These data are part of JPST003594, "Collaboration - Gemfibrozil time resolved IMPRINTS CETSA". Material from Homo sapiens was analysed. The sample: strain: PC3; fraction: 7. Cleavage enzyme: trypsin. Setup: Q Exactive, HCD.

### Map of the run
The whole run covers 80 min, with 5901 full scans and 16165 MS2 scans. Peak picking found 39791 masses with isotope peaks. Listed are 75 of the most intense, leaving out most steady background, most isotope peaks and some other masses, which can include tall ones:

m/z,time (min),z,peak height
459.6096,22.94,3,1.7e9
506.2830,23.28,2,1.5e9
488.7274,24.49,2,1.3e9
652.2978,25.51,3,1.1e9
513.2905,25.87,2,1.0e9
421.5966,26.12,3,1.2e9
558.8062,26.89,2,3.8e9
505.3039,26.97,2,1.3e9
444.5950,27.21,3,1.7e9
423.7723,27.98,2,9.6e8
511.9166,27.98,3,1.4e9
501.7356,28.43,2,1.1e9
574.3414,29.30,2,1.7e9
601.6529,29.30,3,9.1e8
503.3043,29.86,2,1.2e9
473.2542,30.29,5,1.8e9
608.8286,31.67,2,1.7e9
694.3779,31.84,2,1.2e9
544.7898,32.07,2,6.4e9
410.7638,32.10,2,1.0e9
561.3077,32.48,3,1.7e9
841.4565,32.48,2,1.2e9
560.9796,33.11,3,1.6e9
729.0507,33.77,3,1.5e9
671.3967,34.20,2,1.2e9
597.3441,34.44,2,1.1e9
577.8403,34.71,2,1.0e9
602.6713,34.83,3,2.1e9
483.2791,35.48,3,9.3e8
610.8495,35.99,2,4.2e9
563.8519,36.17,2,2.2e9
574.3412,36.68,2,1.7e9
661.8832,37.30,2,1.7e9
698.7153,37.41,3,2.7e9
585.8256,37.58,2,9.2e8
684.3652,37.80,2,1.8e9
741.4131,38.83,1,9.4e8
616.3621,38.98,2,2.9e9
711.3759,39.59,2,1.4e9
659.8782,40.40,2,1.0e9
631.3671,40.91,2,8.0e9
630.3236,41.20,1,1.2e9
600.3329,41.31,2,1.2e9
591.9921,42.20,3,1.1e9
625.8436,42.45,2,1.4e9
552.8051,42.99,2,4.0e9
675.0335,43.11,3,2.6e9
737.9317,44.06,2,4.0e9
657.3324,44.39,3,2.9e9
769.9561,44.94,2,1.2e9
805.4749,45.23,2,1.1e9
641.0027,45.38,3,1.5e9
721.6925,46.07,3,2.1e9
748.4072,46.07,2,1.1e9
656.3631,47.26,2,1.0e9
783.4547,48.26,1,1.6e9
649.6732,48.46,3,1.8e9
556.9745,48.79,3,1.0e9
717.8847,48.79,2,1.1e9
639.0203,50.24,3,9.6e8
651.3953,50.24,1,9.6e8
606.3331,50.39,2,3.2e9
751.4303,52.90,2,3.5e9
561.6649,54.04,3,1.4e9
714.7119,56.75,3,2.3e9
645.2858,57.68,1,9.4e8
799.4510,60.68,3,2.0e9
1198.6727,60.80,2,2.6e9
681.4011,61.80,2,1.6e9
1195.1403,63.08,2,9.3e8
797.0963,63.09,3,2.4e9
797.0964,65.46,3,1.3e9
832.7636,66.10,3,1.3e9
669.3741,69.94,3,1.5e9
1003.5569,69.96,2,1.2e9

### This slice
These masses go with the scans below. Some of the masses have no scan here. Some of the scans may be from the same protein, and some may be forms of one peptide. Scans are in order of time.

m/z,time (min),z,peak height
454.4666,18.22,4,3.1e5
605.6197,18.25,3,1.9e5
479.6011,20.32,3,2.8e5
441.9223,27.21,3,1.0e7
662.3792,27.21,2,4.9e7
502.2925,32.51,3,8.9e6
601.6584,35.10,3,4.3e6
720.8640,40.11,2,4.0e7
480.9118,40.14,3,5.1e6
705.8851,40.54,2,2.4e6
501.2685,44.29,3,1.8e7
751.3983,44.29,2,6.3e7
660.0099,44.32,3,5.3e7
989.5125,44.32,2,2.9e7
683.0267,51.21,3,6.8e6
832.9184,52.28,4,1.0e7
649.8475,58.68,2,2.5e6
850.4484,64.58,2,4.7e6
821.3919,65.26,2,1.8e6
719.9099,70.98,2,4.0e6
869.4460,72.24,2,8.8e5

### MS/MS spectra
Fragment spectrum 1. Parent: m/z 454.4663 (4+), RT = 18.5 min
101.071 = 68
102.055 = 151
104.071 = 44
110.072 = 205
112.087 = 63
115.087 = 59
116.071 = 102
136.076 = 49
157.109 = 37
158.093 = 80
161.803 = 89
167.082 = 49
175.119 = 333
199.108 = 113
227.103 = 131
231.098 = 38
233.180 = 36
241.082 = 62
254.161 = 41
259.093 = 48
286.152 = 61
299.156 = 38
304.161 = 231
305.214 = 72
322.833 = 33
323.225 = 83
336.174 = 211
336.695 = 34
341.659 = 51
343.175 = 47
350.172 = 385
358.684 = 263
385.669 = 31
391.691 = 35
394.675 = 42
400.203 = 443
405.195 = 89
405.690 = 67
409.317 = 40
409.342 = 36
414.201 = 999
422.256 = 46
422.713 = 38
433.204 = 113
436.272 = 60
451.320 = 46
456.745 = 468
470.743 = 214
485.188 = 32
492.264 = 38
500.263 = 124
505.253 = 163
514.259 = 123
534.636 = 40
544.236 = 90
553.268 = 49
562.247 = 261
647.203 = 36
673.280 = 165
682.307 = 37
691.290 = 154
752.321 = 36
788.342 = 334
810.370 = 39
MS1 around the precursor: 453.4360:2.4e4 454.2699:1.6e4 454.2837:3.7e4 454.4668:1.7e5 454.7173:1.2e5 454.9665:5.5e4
ID: RRPC(cam)EQISPEEEER 0.99
Peaks accounted for: imm(Q) at 101.071, imm(E) at 102.055, imm(R-NH3) at 112.087, b2++ at 157.109, y1-NH3 at 158.093, y1 at 175.119, int(PE-CO) at 199.108, int(PE) at 227.103, int(EE-CO) at 231.098, int(EE-H2O) at 241.082, int(RP) at 254.161, int(EE) at 259.093, y2-H2O at 286.152, y2 at 304.161, b5-NH3++ at 341.659, b8+++ at 343.175, b5++ at 350.172, y6-H2O++ at 385.669, y6++ at 394.675, b6-H2O++ at 405.195, b6-NH3++ at 405.690, b6++ at 414.201, y3 at 433.204, b7++ at 470.743, int(PEEE) at 485.188, b8-H2O++ at 505.253, b8++ at 514.259, y4-H2O at 544.236, b4-NH3 at 553.268, y4 at 562.247, y5-H2O at 673.280, b5-NH3 at 682.307, y5 at 691.290, y6 at 788.342, b6-NH3 at 810.370

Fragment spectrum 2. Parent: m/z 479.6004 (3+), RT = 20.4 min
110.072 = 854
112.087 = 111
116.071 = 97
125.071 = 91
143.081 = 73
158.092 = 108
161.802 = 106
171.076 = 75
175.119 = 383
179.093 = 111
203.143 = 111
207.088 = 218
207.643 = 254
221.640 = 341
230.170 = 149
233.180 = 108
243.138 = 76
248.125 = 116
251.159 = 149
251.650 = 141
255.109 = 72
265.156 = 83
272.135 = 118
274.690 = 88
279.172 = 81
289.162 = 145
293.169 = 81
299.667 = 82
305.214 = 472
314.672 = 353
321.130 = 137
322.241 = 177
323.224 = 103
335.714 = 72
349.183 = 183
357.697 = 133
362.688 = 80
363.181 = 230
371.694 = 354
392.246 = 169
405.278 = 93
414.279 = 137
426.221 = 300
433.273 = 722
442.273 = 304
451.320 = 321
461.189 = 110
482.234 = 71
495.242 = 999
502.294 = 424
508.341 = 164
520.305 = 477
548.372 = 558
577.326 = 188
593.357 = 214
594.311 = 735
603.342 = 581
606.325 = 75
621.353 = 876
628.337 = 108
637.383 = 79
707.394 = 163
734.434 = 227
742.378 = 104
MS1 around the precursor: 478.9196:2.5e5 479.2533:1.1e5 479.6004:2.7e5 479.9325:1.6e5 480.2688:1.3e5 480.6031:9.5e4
ID: (tmtpro)-HADNM(ox)PK(tmtpro) 0.95
Peaks accounted for: imm(H) at 110.072, b1++ at 221.640, y2++ at 274.690, whole tag at 305.214, b3++ at 314.672, b4-H2O++ at 362.688, b4-NH3++ at 363.181, b4++ at 371.694, a1 at 414.279, b1 at 442.273, y1 at 451.320, y2 at 548.372, b3 at 628.337, b4 at 742.378

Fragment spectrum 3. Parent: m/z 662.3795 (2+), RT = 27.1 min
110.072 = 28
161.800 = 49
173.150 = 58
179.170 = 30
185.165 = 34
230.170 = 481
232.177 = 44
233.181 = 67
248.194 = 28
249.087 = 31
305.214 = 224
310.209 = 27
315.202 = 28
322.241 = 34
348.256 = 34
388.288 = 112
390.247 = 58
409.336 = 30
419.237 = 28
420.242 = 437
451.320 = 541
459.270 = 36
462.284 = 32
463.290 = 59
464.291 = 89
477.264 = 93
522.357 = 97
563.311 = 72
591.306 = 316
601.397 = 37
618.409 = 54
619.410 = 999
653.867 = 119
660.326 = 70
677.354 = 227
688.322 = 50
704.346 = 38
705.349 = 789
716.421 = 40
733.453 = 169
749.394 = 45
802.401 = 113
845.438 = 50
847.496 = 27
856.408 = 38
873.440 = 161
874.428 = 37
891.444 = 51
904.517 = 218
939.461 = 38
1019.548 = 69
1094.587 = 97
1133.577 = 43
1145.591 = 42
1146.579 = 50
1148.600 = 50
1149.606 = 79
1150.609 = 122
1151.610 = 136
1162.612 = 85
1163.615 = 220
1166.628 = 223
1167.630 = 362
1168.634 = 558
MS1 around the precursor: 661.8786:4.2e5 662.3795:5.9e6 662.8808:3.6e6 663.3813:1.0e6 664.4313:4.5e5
ID: (tmtpro)-DGNNPAK(tmtpro) 0.99
Peaks accounted for: whole tag at 305.214, b1 at 420.242, y1 at 451.320, b2 at 477.264, y2 at 522.357, a3 at 563.311, b3 at 591.306, y3-H2O at 601.397, y3 at 619.410, prec-NH3++ at 653.867, a4 at 677.354, b4-NH3 at 688.322, b4 at 705.349, y4-NH3 at 716.421, y4 at 733.453, b5 at 802.401, y5 at 847.496, b6-NH3 at 856.408, b6 at 873.440, y6 at 904.517

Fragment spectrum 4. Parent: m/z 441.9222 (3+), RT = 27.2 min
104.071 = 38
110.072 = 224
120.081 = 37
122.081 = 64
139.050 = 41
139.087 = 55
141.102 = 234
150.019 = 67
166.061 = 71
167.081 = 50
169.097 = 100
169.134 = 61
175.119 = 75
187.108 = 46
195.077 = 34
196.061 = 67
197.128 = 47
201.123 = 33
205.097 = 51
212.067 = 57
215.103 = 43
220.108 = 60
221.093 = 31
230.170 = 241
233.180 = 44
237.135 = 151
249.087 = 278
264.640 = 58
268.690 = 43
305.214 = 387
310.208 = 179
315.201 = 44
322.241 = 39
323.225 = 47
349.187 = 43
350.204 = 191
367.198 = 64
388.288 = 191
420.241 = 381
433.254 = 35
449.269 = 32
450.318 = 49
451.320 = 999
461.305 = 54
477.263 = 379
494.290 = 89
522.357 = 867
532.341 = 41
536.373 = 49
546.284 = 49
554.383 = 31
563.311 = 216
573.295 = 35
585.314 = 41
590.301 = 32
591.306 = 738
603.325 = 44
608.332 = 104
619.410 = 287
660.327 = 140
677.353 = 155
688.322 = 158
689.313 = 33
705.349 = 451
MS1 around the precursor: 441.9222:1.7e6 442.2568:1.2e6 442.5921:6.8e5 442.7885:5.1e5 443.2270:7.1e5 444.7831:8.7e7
Same neutral mass as scan 3, at another charge and at about the same time. Shared peaks include that scan's b1, b2, b3, b4, y1, y2 and y3.
ID: (tmtpro)-DGNNPAK(tmtpro) 0.98
Peaks accounted for: int(PA-CO) at 141.102, int(PA) at 169.097, whole tag at 305.214, y3++ at 310.208, b1 at 420.241, a2 at 449.269, y1 at 451.320, b2 at 477.263, y2 at 522.357, a3 at 563.311, b3-H2O at 573.295, b3 at 591.306, y3 at 619.410, a4 at 677.353, b4-NH3 at 688.322, b4 at 705.349

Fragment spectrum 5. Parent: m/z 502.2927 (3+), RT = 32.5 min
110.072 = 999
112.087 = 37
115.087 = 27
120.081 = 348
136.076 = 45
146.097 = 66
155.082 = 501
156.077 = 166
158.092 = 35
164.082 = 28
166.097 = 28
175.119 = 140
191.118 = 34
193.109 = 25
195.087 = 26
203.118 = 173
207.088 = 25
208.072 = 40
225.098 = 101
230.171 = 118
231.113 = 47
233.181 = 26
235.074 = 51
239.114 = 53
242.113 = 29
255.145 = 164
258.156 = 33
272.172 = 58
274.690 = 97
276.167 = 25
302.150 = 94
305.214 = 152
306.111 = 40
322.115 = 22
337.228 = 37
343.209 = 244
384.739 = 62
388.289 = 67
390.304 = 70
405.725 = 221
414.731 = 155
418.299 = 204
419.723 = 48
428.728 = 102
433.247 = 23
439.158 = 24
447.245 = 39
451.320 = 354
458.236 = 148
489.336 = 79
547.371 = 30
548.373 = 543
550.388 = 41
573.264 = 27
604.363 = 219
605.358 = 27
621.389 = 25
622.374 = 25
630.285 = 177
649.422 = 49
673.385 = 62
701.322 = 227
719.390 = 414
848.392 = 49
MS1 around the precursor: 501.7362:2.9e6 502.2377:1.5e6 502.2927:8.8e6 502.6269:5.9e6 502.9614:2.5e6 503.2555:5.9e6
ID: (tmtpro)-VDEAHTPK(tmtpro) 0.85
Peaks accounted for: imm(H) at 110.072, y2++ at 274.690, whole tag at 305.214, y4-H2O++ at 384.739, b5-H2O++ at 419.723, b5++ at 428.728, y1 at 451.320, y2 at 548.373, y3 at 649.422, b4 at 719.390

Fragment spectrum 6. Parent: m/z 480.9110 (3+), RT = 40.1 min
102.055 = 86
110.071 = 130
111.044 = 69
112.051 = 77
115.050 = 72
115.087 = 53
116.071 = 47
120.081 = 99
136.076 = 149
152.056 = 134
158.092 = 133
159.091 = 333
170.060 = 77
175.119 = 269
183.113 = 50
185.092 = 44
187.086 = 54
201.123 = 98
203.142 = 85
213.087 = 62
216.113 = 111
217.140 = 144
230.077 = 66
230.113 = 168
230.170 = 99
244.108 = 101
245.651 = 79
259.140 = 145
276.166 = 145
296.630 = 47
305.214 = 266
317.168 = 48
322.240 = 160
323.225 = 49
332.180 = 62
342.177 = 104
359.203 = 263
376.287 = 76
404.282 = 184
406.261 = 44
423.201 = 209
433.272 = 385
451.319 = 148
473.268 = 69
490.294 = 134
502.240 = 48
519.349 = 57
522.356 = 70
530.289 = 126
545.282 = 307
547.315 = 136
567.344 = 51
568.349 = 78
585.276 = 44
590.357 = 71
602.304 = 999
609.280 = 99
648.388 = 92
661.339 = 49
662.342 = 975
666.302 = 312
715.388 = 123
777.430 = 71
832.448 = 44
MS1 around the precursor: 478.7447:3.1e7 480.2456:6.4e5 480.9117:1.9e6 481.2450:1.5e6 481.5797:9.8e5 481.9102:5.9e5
ID: (tmtpro)-QGGDLGWM(ox)TR 0.99
Peaks accounted for: y1-NH3 at 158.092, imm(W) at 159.091, y1 at 175.119, int(GGD) at 230.077, y2-NH3 at 259.140, y2 at 276.166, y4-NH3++ at 296.630, whole tag at 305.214, y3-CH4SO at 359.203, y3 at 423.201, b1 at 433.272, b2-NH3 at 473.268, b2 at 490.294, b3-NH3 at 530.289, y4-CH4SO at 545.282, b3 at 547.315, y5-CH4SO at 602.304, y4 at 609.280, b4 at 662.342, y5 at 666.302, y6-CH4SO at 715.388, b6 at 832.448

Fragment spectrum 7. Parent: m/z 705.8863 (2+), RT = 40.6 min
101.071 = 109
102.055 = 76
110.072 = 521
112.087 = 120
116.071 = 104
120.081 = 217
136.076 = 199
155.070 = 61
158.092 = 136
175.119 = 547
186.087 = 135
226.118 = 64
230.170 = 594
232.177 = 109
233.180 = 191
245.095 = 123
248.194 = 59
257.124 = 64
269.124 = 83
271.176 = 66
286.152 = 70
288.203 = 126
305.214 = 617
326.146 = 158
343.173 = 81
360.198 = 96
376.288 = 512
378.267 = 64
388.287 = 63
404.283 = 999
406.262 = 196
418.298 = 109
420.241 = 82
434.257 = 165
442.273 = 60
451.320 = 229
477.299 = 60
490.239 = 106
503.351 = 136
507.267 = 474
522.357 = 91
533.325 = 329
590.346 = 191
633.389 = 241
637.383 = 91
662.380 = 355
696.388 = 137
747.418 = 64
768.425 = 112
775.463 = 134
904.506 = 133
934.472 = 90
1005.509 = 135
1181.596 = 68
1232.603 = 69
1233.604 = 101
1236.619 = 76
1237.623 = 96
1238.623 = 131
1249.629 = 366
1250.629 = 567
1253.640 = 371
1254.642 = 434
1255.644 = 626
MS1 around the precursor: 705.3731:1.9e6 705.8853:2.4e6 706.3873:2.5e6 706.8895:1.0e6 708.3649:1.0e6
ID: (tmtpro)-TAGGAIEFGQR 0.99
Peaks accounted for: imm(Q) at 101.071, imm(E) at 102.055, imm(R-NH3) at 112.087, imm(F) at 120.081, y1-NH3 at 158.092, y1 at 175.119, int(AGG) at 186.087, int(AGGA) at 257.124, y2-NH3 at 286.152, whole tag at 305.214, y3-NH3 at 343.173, y3 at 360.198, a1 at 378.267, b1 at 406.262, b2 at 477.299, y4-NH3 at 490.239, y4 at 507.267, b5 at 662.380, b6 at 775.463, b7 at 904.506, y9 at 934.472, y10 at 1005.509

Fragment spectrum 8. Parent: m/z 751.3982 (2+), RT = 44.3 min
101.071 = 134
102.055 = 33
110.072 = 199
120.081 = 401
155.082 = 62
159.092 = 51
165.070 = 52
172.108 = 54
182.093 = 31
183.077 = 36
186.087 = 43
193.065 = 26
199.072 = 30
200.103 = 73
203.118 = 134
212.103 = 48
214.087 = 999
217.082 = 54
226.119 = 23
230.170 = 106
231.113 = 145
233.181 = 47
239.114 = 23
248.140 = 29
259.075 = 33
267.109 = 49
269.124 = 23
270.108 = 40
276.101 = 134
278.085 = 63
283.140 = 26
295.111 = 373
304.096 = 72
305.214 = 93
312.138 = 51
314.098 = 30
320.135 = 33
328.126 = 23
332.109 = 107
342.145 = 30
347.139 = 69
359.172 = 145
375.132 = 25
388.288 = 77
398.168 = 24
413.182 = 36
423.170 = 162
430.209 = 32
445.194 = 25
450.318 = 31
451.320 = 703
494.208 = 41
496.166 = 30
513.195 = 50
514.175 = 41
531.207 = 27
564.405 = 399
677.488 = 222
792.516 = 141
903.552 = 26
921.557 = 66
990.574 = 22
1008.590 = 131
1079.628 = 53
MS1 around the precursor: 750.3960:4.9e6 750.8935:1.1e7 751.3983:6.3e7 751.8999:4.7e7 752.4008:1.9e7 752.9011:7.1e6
ID: FM(ox)QASEDLLK(tmtpro) 0.99
Peaks accounted for: imm(Q) at 101.071, imm(E) at 102.055, imm(F) at 120.081, int(QA-CO) at 172.108, int(SE-H2O) at 199.072, int(QA) at 200.103, int(SE) at 217.082, b2-CH4SO at 231.113, int(M(ox)Q) at 276.101, b2 at 295.111, whole tag at 305.214, int(SED-H2O) at 314.098, int(SED) at 332.109, int(M(ox)QA) at 347.139, b3-CH4SO at 359.172, b3 at 423.170, b4-CH4SO at 430.209, int(SEDL) at 445.194, y1 at 451.320, b4 at 494.208, y2 at 564.405, y3 at 677.488, y4 at 792.516, y5-H2O at 903.552, y5 at 921.557, y6-H2O at 990.574, y6 at 1008.590, y7 at 1079.628

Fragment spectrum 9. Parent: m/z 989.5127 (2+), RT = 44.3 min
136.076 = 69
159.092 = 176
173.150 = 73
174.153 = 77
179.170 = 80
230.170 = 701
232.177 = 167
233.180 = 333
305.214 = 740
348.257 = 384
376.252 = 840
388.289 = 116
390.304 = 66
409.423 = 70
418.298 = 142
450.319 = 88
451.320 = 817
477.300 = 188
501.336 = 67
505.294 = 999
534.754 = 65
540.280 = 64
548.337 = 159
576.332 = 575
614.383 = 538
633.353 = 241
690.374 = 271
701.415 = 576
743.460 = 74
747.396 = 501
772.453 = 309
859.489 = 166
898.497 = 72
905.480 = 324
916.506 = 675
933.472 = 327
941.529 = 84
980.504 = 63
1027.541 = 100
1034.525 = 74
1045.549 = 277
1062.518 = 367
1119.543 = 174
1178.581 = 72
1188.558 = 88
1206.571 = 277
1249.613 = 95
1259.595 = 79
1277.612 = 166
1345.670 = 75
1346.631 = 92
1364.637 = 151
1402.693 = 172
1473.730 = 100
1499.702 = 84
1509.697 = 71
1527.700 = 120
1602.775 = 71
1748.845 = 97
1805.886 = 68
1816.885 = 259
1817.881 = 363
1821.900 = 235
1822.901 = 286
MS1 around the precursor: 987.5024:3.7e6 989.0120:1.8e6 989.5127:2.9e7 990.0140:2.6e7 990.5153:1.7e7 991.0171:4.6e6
ID: (tmtpro)-AEAGGGWEGSASYK(tmtpro) 0.99
Peaks accounted for: imm(Y) at 136.076, imm(W) at 159.092, whole tag at 305.214, a1 at 348.257, b1 at 376.252, y1 at 451.320, a2 at 477.300, b2 at 505.294, a3 at 548.337, b3 at 576.332, y2 at 614.383, b4 at 633.353, b5 at 690.374, y3 at 701.415, b6 at 747.396, y4 at 772.453, y5 at 859.489, y6-H2O at 898.497, a7 at 905.480, y6 at 916.506, b7 at 933.472, prec-H2O++ at 980.504, y7-H2O at 1027.541, a8 at 1034.525, y7 at 1045.549, b8 at 1062.518, b9 at 1119.543, a10 at 1178.581, b10-H2O at 1188.558, b10 at 1206.571, a11 at 1249.613, b11-H2O at 1259.595, b11 at 1277.612, y10 at 1345.670, b12-H2O at 1346.631, b12 at 1364.637, y11 at 1402.693, y12 at 1473.730, a13 at 1499.702, b13-H2O at 1509.697, b13 at 1527.700, y13 at 1602.775

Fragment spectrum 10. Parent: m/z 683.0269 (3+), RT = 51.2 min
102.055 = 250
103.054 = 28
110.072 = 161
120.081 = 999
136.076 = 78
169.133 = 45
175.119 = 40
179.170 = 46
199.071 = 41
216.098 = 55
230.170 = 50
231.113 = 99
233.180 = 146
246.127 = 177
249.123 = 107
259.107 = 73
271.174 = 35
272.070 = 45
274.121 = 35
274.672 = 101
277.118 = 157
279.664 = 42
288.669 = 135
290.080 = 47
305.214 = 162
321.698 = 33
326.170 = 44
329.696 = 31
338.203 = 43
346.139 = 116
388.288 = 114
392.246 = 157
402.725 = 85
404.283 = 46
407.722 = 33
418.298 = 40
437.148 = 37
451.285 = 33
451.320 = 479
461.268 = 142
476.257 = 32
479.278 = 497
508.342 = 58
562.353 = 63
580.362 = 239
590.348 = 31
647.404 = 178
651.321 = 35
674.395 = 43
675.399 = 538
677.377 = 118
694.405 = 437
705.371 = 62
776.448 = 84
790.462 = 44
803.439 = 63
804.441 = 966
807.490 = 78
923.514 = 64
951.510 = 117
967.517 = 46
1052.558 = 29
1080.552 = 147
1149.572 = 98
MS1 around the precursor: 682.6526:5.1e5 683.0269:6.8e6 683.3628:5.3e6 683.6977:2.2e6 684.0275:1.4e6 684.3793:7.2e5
ID: (tmtpro)-SSPVEFEC(cam)INEK(tmtpro) 0.99
Peaks accounted for: imm(E) at 102.055, imm(F) at 120.081, int(C(cam)I-CO) at 246.127, int(EF-CO) at 249.123, int(EF-H2O) at 259.107, int(EC(cam)-H2O) at 272.070, int(C(cam)I) at 274.121, int(EF) at 277.118, int(EC(cam)) at 290.080, whole tag at 305.214, int(PVE) at 326.170, b1 at 392.246, int(FEC(cam)) at 437.148, a2 at 451.285, y1 at 451.320, b2-H2O at 461.268, b2 at 479.278, y2-H2O at 562.353, y2 at 580.362, a4 at 647.404, b4 at 675.399, y3-NH3 at 677.377, y3 at 694.405, a5 at 776.448, y4-NH3 at 790.462, b5 at 804.441, y4 at 807.490, a6 at 923.514, b6 at 951.510, y5 at 967.517, a7 at 1052.558, b7 at 1080.552

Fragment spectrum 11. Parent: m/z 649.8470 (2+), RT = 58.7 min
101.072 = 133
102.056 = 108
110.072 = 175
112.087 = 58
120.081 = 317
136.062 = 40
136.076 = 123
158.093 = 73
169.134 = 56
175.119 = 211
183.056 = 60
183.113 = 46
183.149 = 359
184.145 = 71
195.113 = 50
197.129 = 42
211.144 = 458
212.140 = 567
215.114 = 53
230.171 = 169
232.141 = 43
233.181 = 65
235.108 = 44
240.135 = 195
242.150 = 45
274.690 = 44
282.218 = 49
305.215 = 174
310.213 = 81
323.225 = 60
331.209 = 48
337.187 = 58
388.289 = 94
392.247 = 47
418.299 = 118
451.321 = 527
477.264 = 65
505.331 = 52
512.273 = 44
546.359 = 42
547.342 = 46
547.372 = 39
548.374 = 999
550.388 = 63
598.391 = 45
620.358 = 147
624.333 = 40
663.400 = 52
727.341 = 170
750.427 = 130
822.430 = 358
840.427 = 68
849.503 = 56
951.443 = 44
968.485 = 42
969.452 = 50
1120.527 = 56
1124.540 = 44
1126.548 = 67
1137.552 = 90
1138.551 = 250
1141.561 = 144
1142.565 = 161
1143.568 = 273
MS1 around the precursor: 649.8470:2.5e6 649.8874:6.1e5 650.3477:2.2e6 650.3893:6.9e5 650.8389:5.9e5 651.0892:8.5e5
ID: (tmtpro)-GDFCIQVGR 0.99
Peaks accounted for: imm(Q) at 101.072, imm(R-NH3) at 112.087, imm(F) at 120.081, y1-NH3 at 158.093, y1 at 175.119, y2-NH3 at 215.114, y2 at 232.141, whole tag at 305.215, y3 at 331.209, b2 at 477.264, b3 at 624.333, b4 at 727.341, y7 at 822.430, b5 at 840.427, b6 at 968.485

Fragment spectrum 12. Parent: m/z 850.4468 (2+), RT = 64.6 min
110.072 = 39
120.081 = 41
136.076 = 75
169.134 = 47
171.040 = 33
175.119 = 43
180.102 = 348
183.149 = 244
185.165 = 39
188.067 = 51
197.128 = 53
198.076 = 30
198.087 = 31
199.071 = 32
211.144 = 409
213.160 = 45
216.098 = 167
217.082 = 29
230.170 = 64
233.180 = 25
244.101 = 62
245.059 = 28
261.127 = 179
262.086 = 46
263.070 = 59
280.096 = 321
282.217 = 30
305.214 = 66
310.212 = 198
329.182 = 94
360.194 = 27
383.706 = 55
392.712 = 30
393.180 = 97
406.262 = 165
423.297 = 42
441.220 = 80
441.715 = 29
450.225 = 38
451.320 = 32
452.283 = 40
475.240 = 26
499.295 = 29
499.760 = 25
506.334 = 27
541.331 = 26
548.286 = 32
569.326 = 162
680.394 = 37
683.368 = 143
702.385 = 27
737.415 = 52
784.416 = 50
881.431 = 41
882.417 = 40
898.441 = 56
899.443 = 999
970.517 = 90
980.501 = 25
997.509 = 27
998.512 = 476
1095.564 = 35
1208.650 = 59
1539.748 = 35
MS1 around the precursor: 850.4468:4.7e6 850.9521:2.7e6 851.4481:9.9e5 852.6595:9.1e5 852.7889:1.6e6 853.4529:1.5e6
ID: (tmtpro)-TYNTDVPLVLM(ox)N 0.99
Peaks accounted for: imm(Y) at 136.076, int(VP-CO) at 169.134, int(PL-CO) at 183.149, int(LV-CO) at 185.165, int(VP) at 197.128, int(TD-H2O) at 199.071, int(PL) at 211.144, int(LV) at 213.160, y2-CH4SO at 216.098, int(TD) at 217.082, int(LM(ox)) at 261.127, y2-H2O at 262.086, y2-NH3 at 263.070, y2 at 280.096, whole tag at 305.214, int(VPL) at 310.212, y3-CH4SO at 329.182, int(VLM(ox)) at 360.194, y3 at 393.180, b1 at 406.262, int(PLVL) at 423.297, a2 at 541.331, b2 at 569.326, b3 at 683.368, y6 at 702.385, b4 at 784.416, b5-H2O at 881.431, b5-NH3 at 882.417, b5 at 899.443, a6 at 970.517, b6-H2O at 980.501, b6 at 998.512, b7 at 1095.564, b8 at 1208.650

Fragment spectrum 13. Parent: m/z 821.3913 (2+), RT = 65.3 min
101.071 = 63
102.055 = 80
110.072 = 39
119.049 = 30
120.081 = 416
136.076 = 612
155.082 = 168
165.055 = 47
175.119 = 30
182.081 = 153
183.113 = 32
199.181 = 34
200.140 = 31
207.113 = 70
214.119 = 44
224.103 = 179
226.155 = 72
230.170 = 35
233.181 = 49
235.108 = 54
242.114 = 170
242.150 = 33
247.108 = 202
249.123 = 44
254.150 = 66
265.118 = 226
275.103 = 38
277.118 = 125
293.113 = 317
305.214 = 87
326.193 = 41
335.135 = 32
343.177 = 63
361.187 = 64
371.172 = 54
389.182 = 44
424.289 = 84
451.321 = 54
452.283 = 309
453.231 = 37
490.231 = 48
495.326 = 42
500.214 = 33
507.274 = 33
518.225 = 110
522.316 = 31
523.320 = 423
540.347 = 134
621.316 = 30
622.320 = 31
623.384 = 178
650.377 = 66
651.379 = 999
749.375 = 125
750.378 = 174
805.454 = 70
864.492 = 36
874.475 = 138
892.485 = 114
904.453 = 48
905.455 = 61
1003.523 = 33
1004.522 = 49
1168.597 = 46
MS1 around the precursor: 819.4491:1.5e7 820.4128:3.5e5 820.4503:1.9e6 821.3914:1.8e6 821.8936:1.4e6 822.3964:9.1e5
ID: (tmtpro)-FAQPGSFEYEY 0.99
Peaks accounted for: imm(Q) at 101.071, imm(E) at 102.055, imm(F) at 120.081, imm(Y) at 136.076, int(PG) at 155.082, y1 at 182.081, int(SF-CO) at 207.113, int(PGS-H2O) at 224.103, int(SF) at 235.108, int(PGS) at 242.114, int(FE-CO) at 249.123, int(FE) at 277.118, y2-H2O at 293.113, whole tag at 305.214, int(PGSF) at 389.182, a1 at 424.289, b1 at 452.283, a2 at 495.326, int(PGSFE) at 518.225, b2 at 523.320, a3 at 623.384, b3 at 651.379, b5 at 805.454, a6 at 864.492, b6-H2O at 874.475, b6 at 892.485, b8 at 1168.597

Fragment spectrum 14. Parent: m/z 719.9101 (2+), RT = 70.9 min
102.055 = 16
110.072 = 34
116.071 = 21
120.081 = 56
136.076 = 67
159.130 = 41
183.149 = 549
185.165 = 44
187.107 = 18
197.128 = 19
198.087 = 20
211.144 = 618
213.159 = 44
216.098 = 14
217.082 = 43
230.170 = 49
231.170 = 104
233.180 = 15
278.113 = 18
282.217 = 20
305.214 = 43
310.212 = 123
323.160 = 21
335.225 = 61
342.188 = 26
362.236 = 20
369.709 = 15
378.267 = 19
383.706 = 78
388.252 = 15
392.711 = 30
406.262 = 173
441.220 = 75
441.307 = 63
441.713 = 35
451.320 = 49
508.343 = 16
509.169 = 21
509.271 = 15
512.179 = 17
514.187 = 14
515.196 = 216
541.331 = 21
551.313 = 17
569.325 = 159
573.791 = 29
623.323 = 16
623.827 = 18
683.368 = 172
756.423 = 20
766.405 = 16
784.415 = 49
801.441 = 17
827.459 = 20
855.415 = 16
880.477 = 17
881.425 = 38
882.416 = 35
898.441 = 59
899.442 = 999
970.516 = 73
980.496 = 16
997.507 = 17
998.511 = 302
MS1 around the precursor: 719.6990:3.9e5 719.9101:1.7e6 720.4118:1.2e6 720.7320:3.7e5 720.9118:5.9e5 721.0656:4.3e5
Against scan 12, this peptide measures about 261.07 Da lighter. Recurring here: scan 12's b1, b2, b3, b4, b5 and b6. Moved by the same mass: scan 12's y6 to 441.307 (y4 here).
ID: (tmtpro)-TYNTDVPLVL 0.99
Peaks accounted for: imm(Y) at 136.076, int(PL-CO) at 183.149, int(VP) at 197.128, int(NT-H2O) at 198.087, int(PL) at 211.144, y2-H2O at 213.159, int(NT) at 216.098, int(TD) at 217.082, y2 at 231.170, int(YN) at 278.113, whole tag at 305.214, int(VPL) at 310.212, a1 at 378.267, b1 at 406.262, y4 at 441.307, a2 at 541.331, b2-H2O at 551.313, b2 at 569.325, b3 at 683.368, a4 at 756.423, b4-H2O at 766.405, b4 at 784.415, b5-H2O at 881.425, b5-NH3 at 882.416, b5 at 899.442, a6 at 970.516, b6-H2O at 980.496, b6 at 998.511

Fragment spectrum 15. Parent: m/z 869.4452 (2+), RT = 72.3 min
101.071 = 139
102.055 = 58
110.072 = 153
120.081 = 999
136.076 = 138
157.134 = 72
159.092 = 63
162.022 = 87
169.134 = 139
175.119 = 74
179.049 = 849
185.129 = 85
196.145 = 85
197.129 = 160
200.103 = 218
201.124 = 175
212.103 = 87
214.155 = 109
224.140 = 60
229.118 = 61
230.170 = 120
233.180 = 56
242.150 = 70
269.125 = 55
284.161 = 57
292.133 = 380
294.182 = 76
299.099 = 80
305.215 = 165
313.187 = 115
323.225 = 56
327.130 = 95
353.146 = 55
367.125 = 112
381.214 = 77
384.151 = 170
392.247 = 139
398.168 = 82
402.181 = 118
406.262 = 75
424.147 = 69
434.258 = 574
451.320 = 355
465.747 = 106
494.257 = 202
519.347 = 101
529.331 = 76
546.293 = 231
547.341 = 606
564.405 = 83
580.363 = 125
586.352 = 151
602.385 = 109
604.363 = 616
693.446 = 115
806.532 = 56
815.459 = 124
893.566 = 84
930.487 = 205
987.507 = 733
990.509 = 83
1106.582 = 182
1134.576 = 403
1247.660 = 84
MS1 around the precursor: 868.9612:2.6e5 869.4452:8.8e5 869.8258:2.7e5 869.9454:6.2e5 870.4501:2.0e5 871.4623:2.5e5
ID: (tmtpro)-EIGPNDGFLAQLC(cam) 0.99
Peaks accounted for: imm(Q) at 101.071, imm(E) at 102.055, imm(F) at 120.081, int(LA-CO) at 157.134, y1 at 179.049, int(LA) at 185.129, int(AQ) at 200.103, int(PN) at 212.103, int(QL-CO) at 214.155, int(QL) at 242.150, int(GPN) at 269.125, y2 at 292.133, whole tag at 305.215, int(LAQ) at 313.187, int(PND) at 327.130, int(GPND) at 384.151, y3-H2O at 402.181, a1 at 406.262, b1 at 434.258, a2 at 519.347, b2-H2O at 529.331, b2 at 547.341, b3-H2O at 586.352, b3 at 604.363, b5 at 815.459, b6 at 930.487, b7 at 987.507, a8 at 1106.582, b8 at 1134.576, b9 at 1247.660

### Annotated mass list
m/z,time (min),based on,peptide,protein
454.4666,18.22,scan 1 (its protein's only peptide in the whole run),RRPC(cam)EQISPEEEER,FOSL1 (rests on one peptide)
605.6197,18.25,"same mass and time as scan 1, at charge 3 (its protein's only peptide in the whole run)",RRPC(cam)EQISPEEEER,FOSL1 (rests on one peptide)
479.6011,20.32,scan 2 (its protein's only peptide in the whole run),(tmtpro)-HADNM(ox)PK(tmtpro),NCKAP1 (rests on one peptide)
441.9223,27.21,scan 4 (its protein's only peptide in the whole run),(tmtpro)-DGNNPAK(tmtpro),HMGN4 (rests on one peptide)
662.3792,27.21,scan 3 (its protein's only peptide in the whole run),(tmtpro)-DGNNPAK(tmtpro),HMGN4 (rests on one peptide)
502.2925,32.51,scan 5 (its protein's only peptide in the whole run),(tmtpro)-VDEAHTPK(tmtpro),KSR2 (rests on one peptide)
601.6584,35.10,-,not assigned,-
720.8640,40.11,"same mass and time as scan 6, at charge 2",(tmtpro)-QGGDLGWM(ox)TR,PIN4
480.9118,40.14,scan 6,(tmtpro)-QGGDLGWM(ox)TR,PIN4
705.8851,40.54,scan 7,(tmtpro)-TAGGAIEFGQR,WBP2
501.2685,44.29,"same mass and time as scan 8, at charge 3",FM(ox)QASEDLLK(tmtpro),a variant or close relative of NME2
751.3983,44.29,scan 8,FM(ox)QASEDLLK(tmtpro),a variant or close relative of NME2
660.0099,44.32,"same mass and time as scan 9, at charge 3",(tmtpro)-AEAGGGWEGSASYK(tmtpro),WBP2
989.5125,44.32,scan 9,(tmtpro)-AEAGGGWEGSASYK(tmtpro),WBP2
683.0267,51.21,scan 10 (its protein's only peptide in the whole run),(tmtpro)-SSPVEFEC(cam)INEK(tmtpro),CPNE3 (rests on one peptide)
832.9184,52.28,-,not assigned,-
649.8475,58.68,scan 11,(tmtpro)-GDFCIQVGR,NME2 (or a close relative)
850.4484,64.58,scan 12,(tmtpro)-TYNTDVPLVLM(ox)N,UGP2
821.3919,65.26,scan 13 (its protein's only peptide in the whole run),(tmtpro)-FAQPGSFEYEY,NONO (rests on one peptide)
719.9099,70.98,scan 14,(tmtpro)-TYNTDVPLVL,UGP2
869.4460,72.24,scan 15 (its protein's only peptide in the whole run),(tmtpro)-EIGPNDGFLAQLC(cam),DUSP3 (rests on one peptide)

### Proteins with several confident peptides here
- Scans 7 and 9: 2 peptides of WW domain-binding protein 2 (WBP2, Q969T9). These scans cover residues 98-111 and 115-125 of its 261 residues.
- Scans 8 and 11: 2 peptides of Nucleoside diphosphate kinase B (NME2, P22392) or of its close relatives.
- Scans 12 and 14: 2 peptides of UTP--glucose-1-phosphate uridylyltransferase (UGP2, Q16851). These scans cover residues 152-163 of its 508 residues.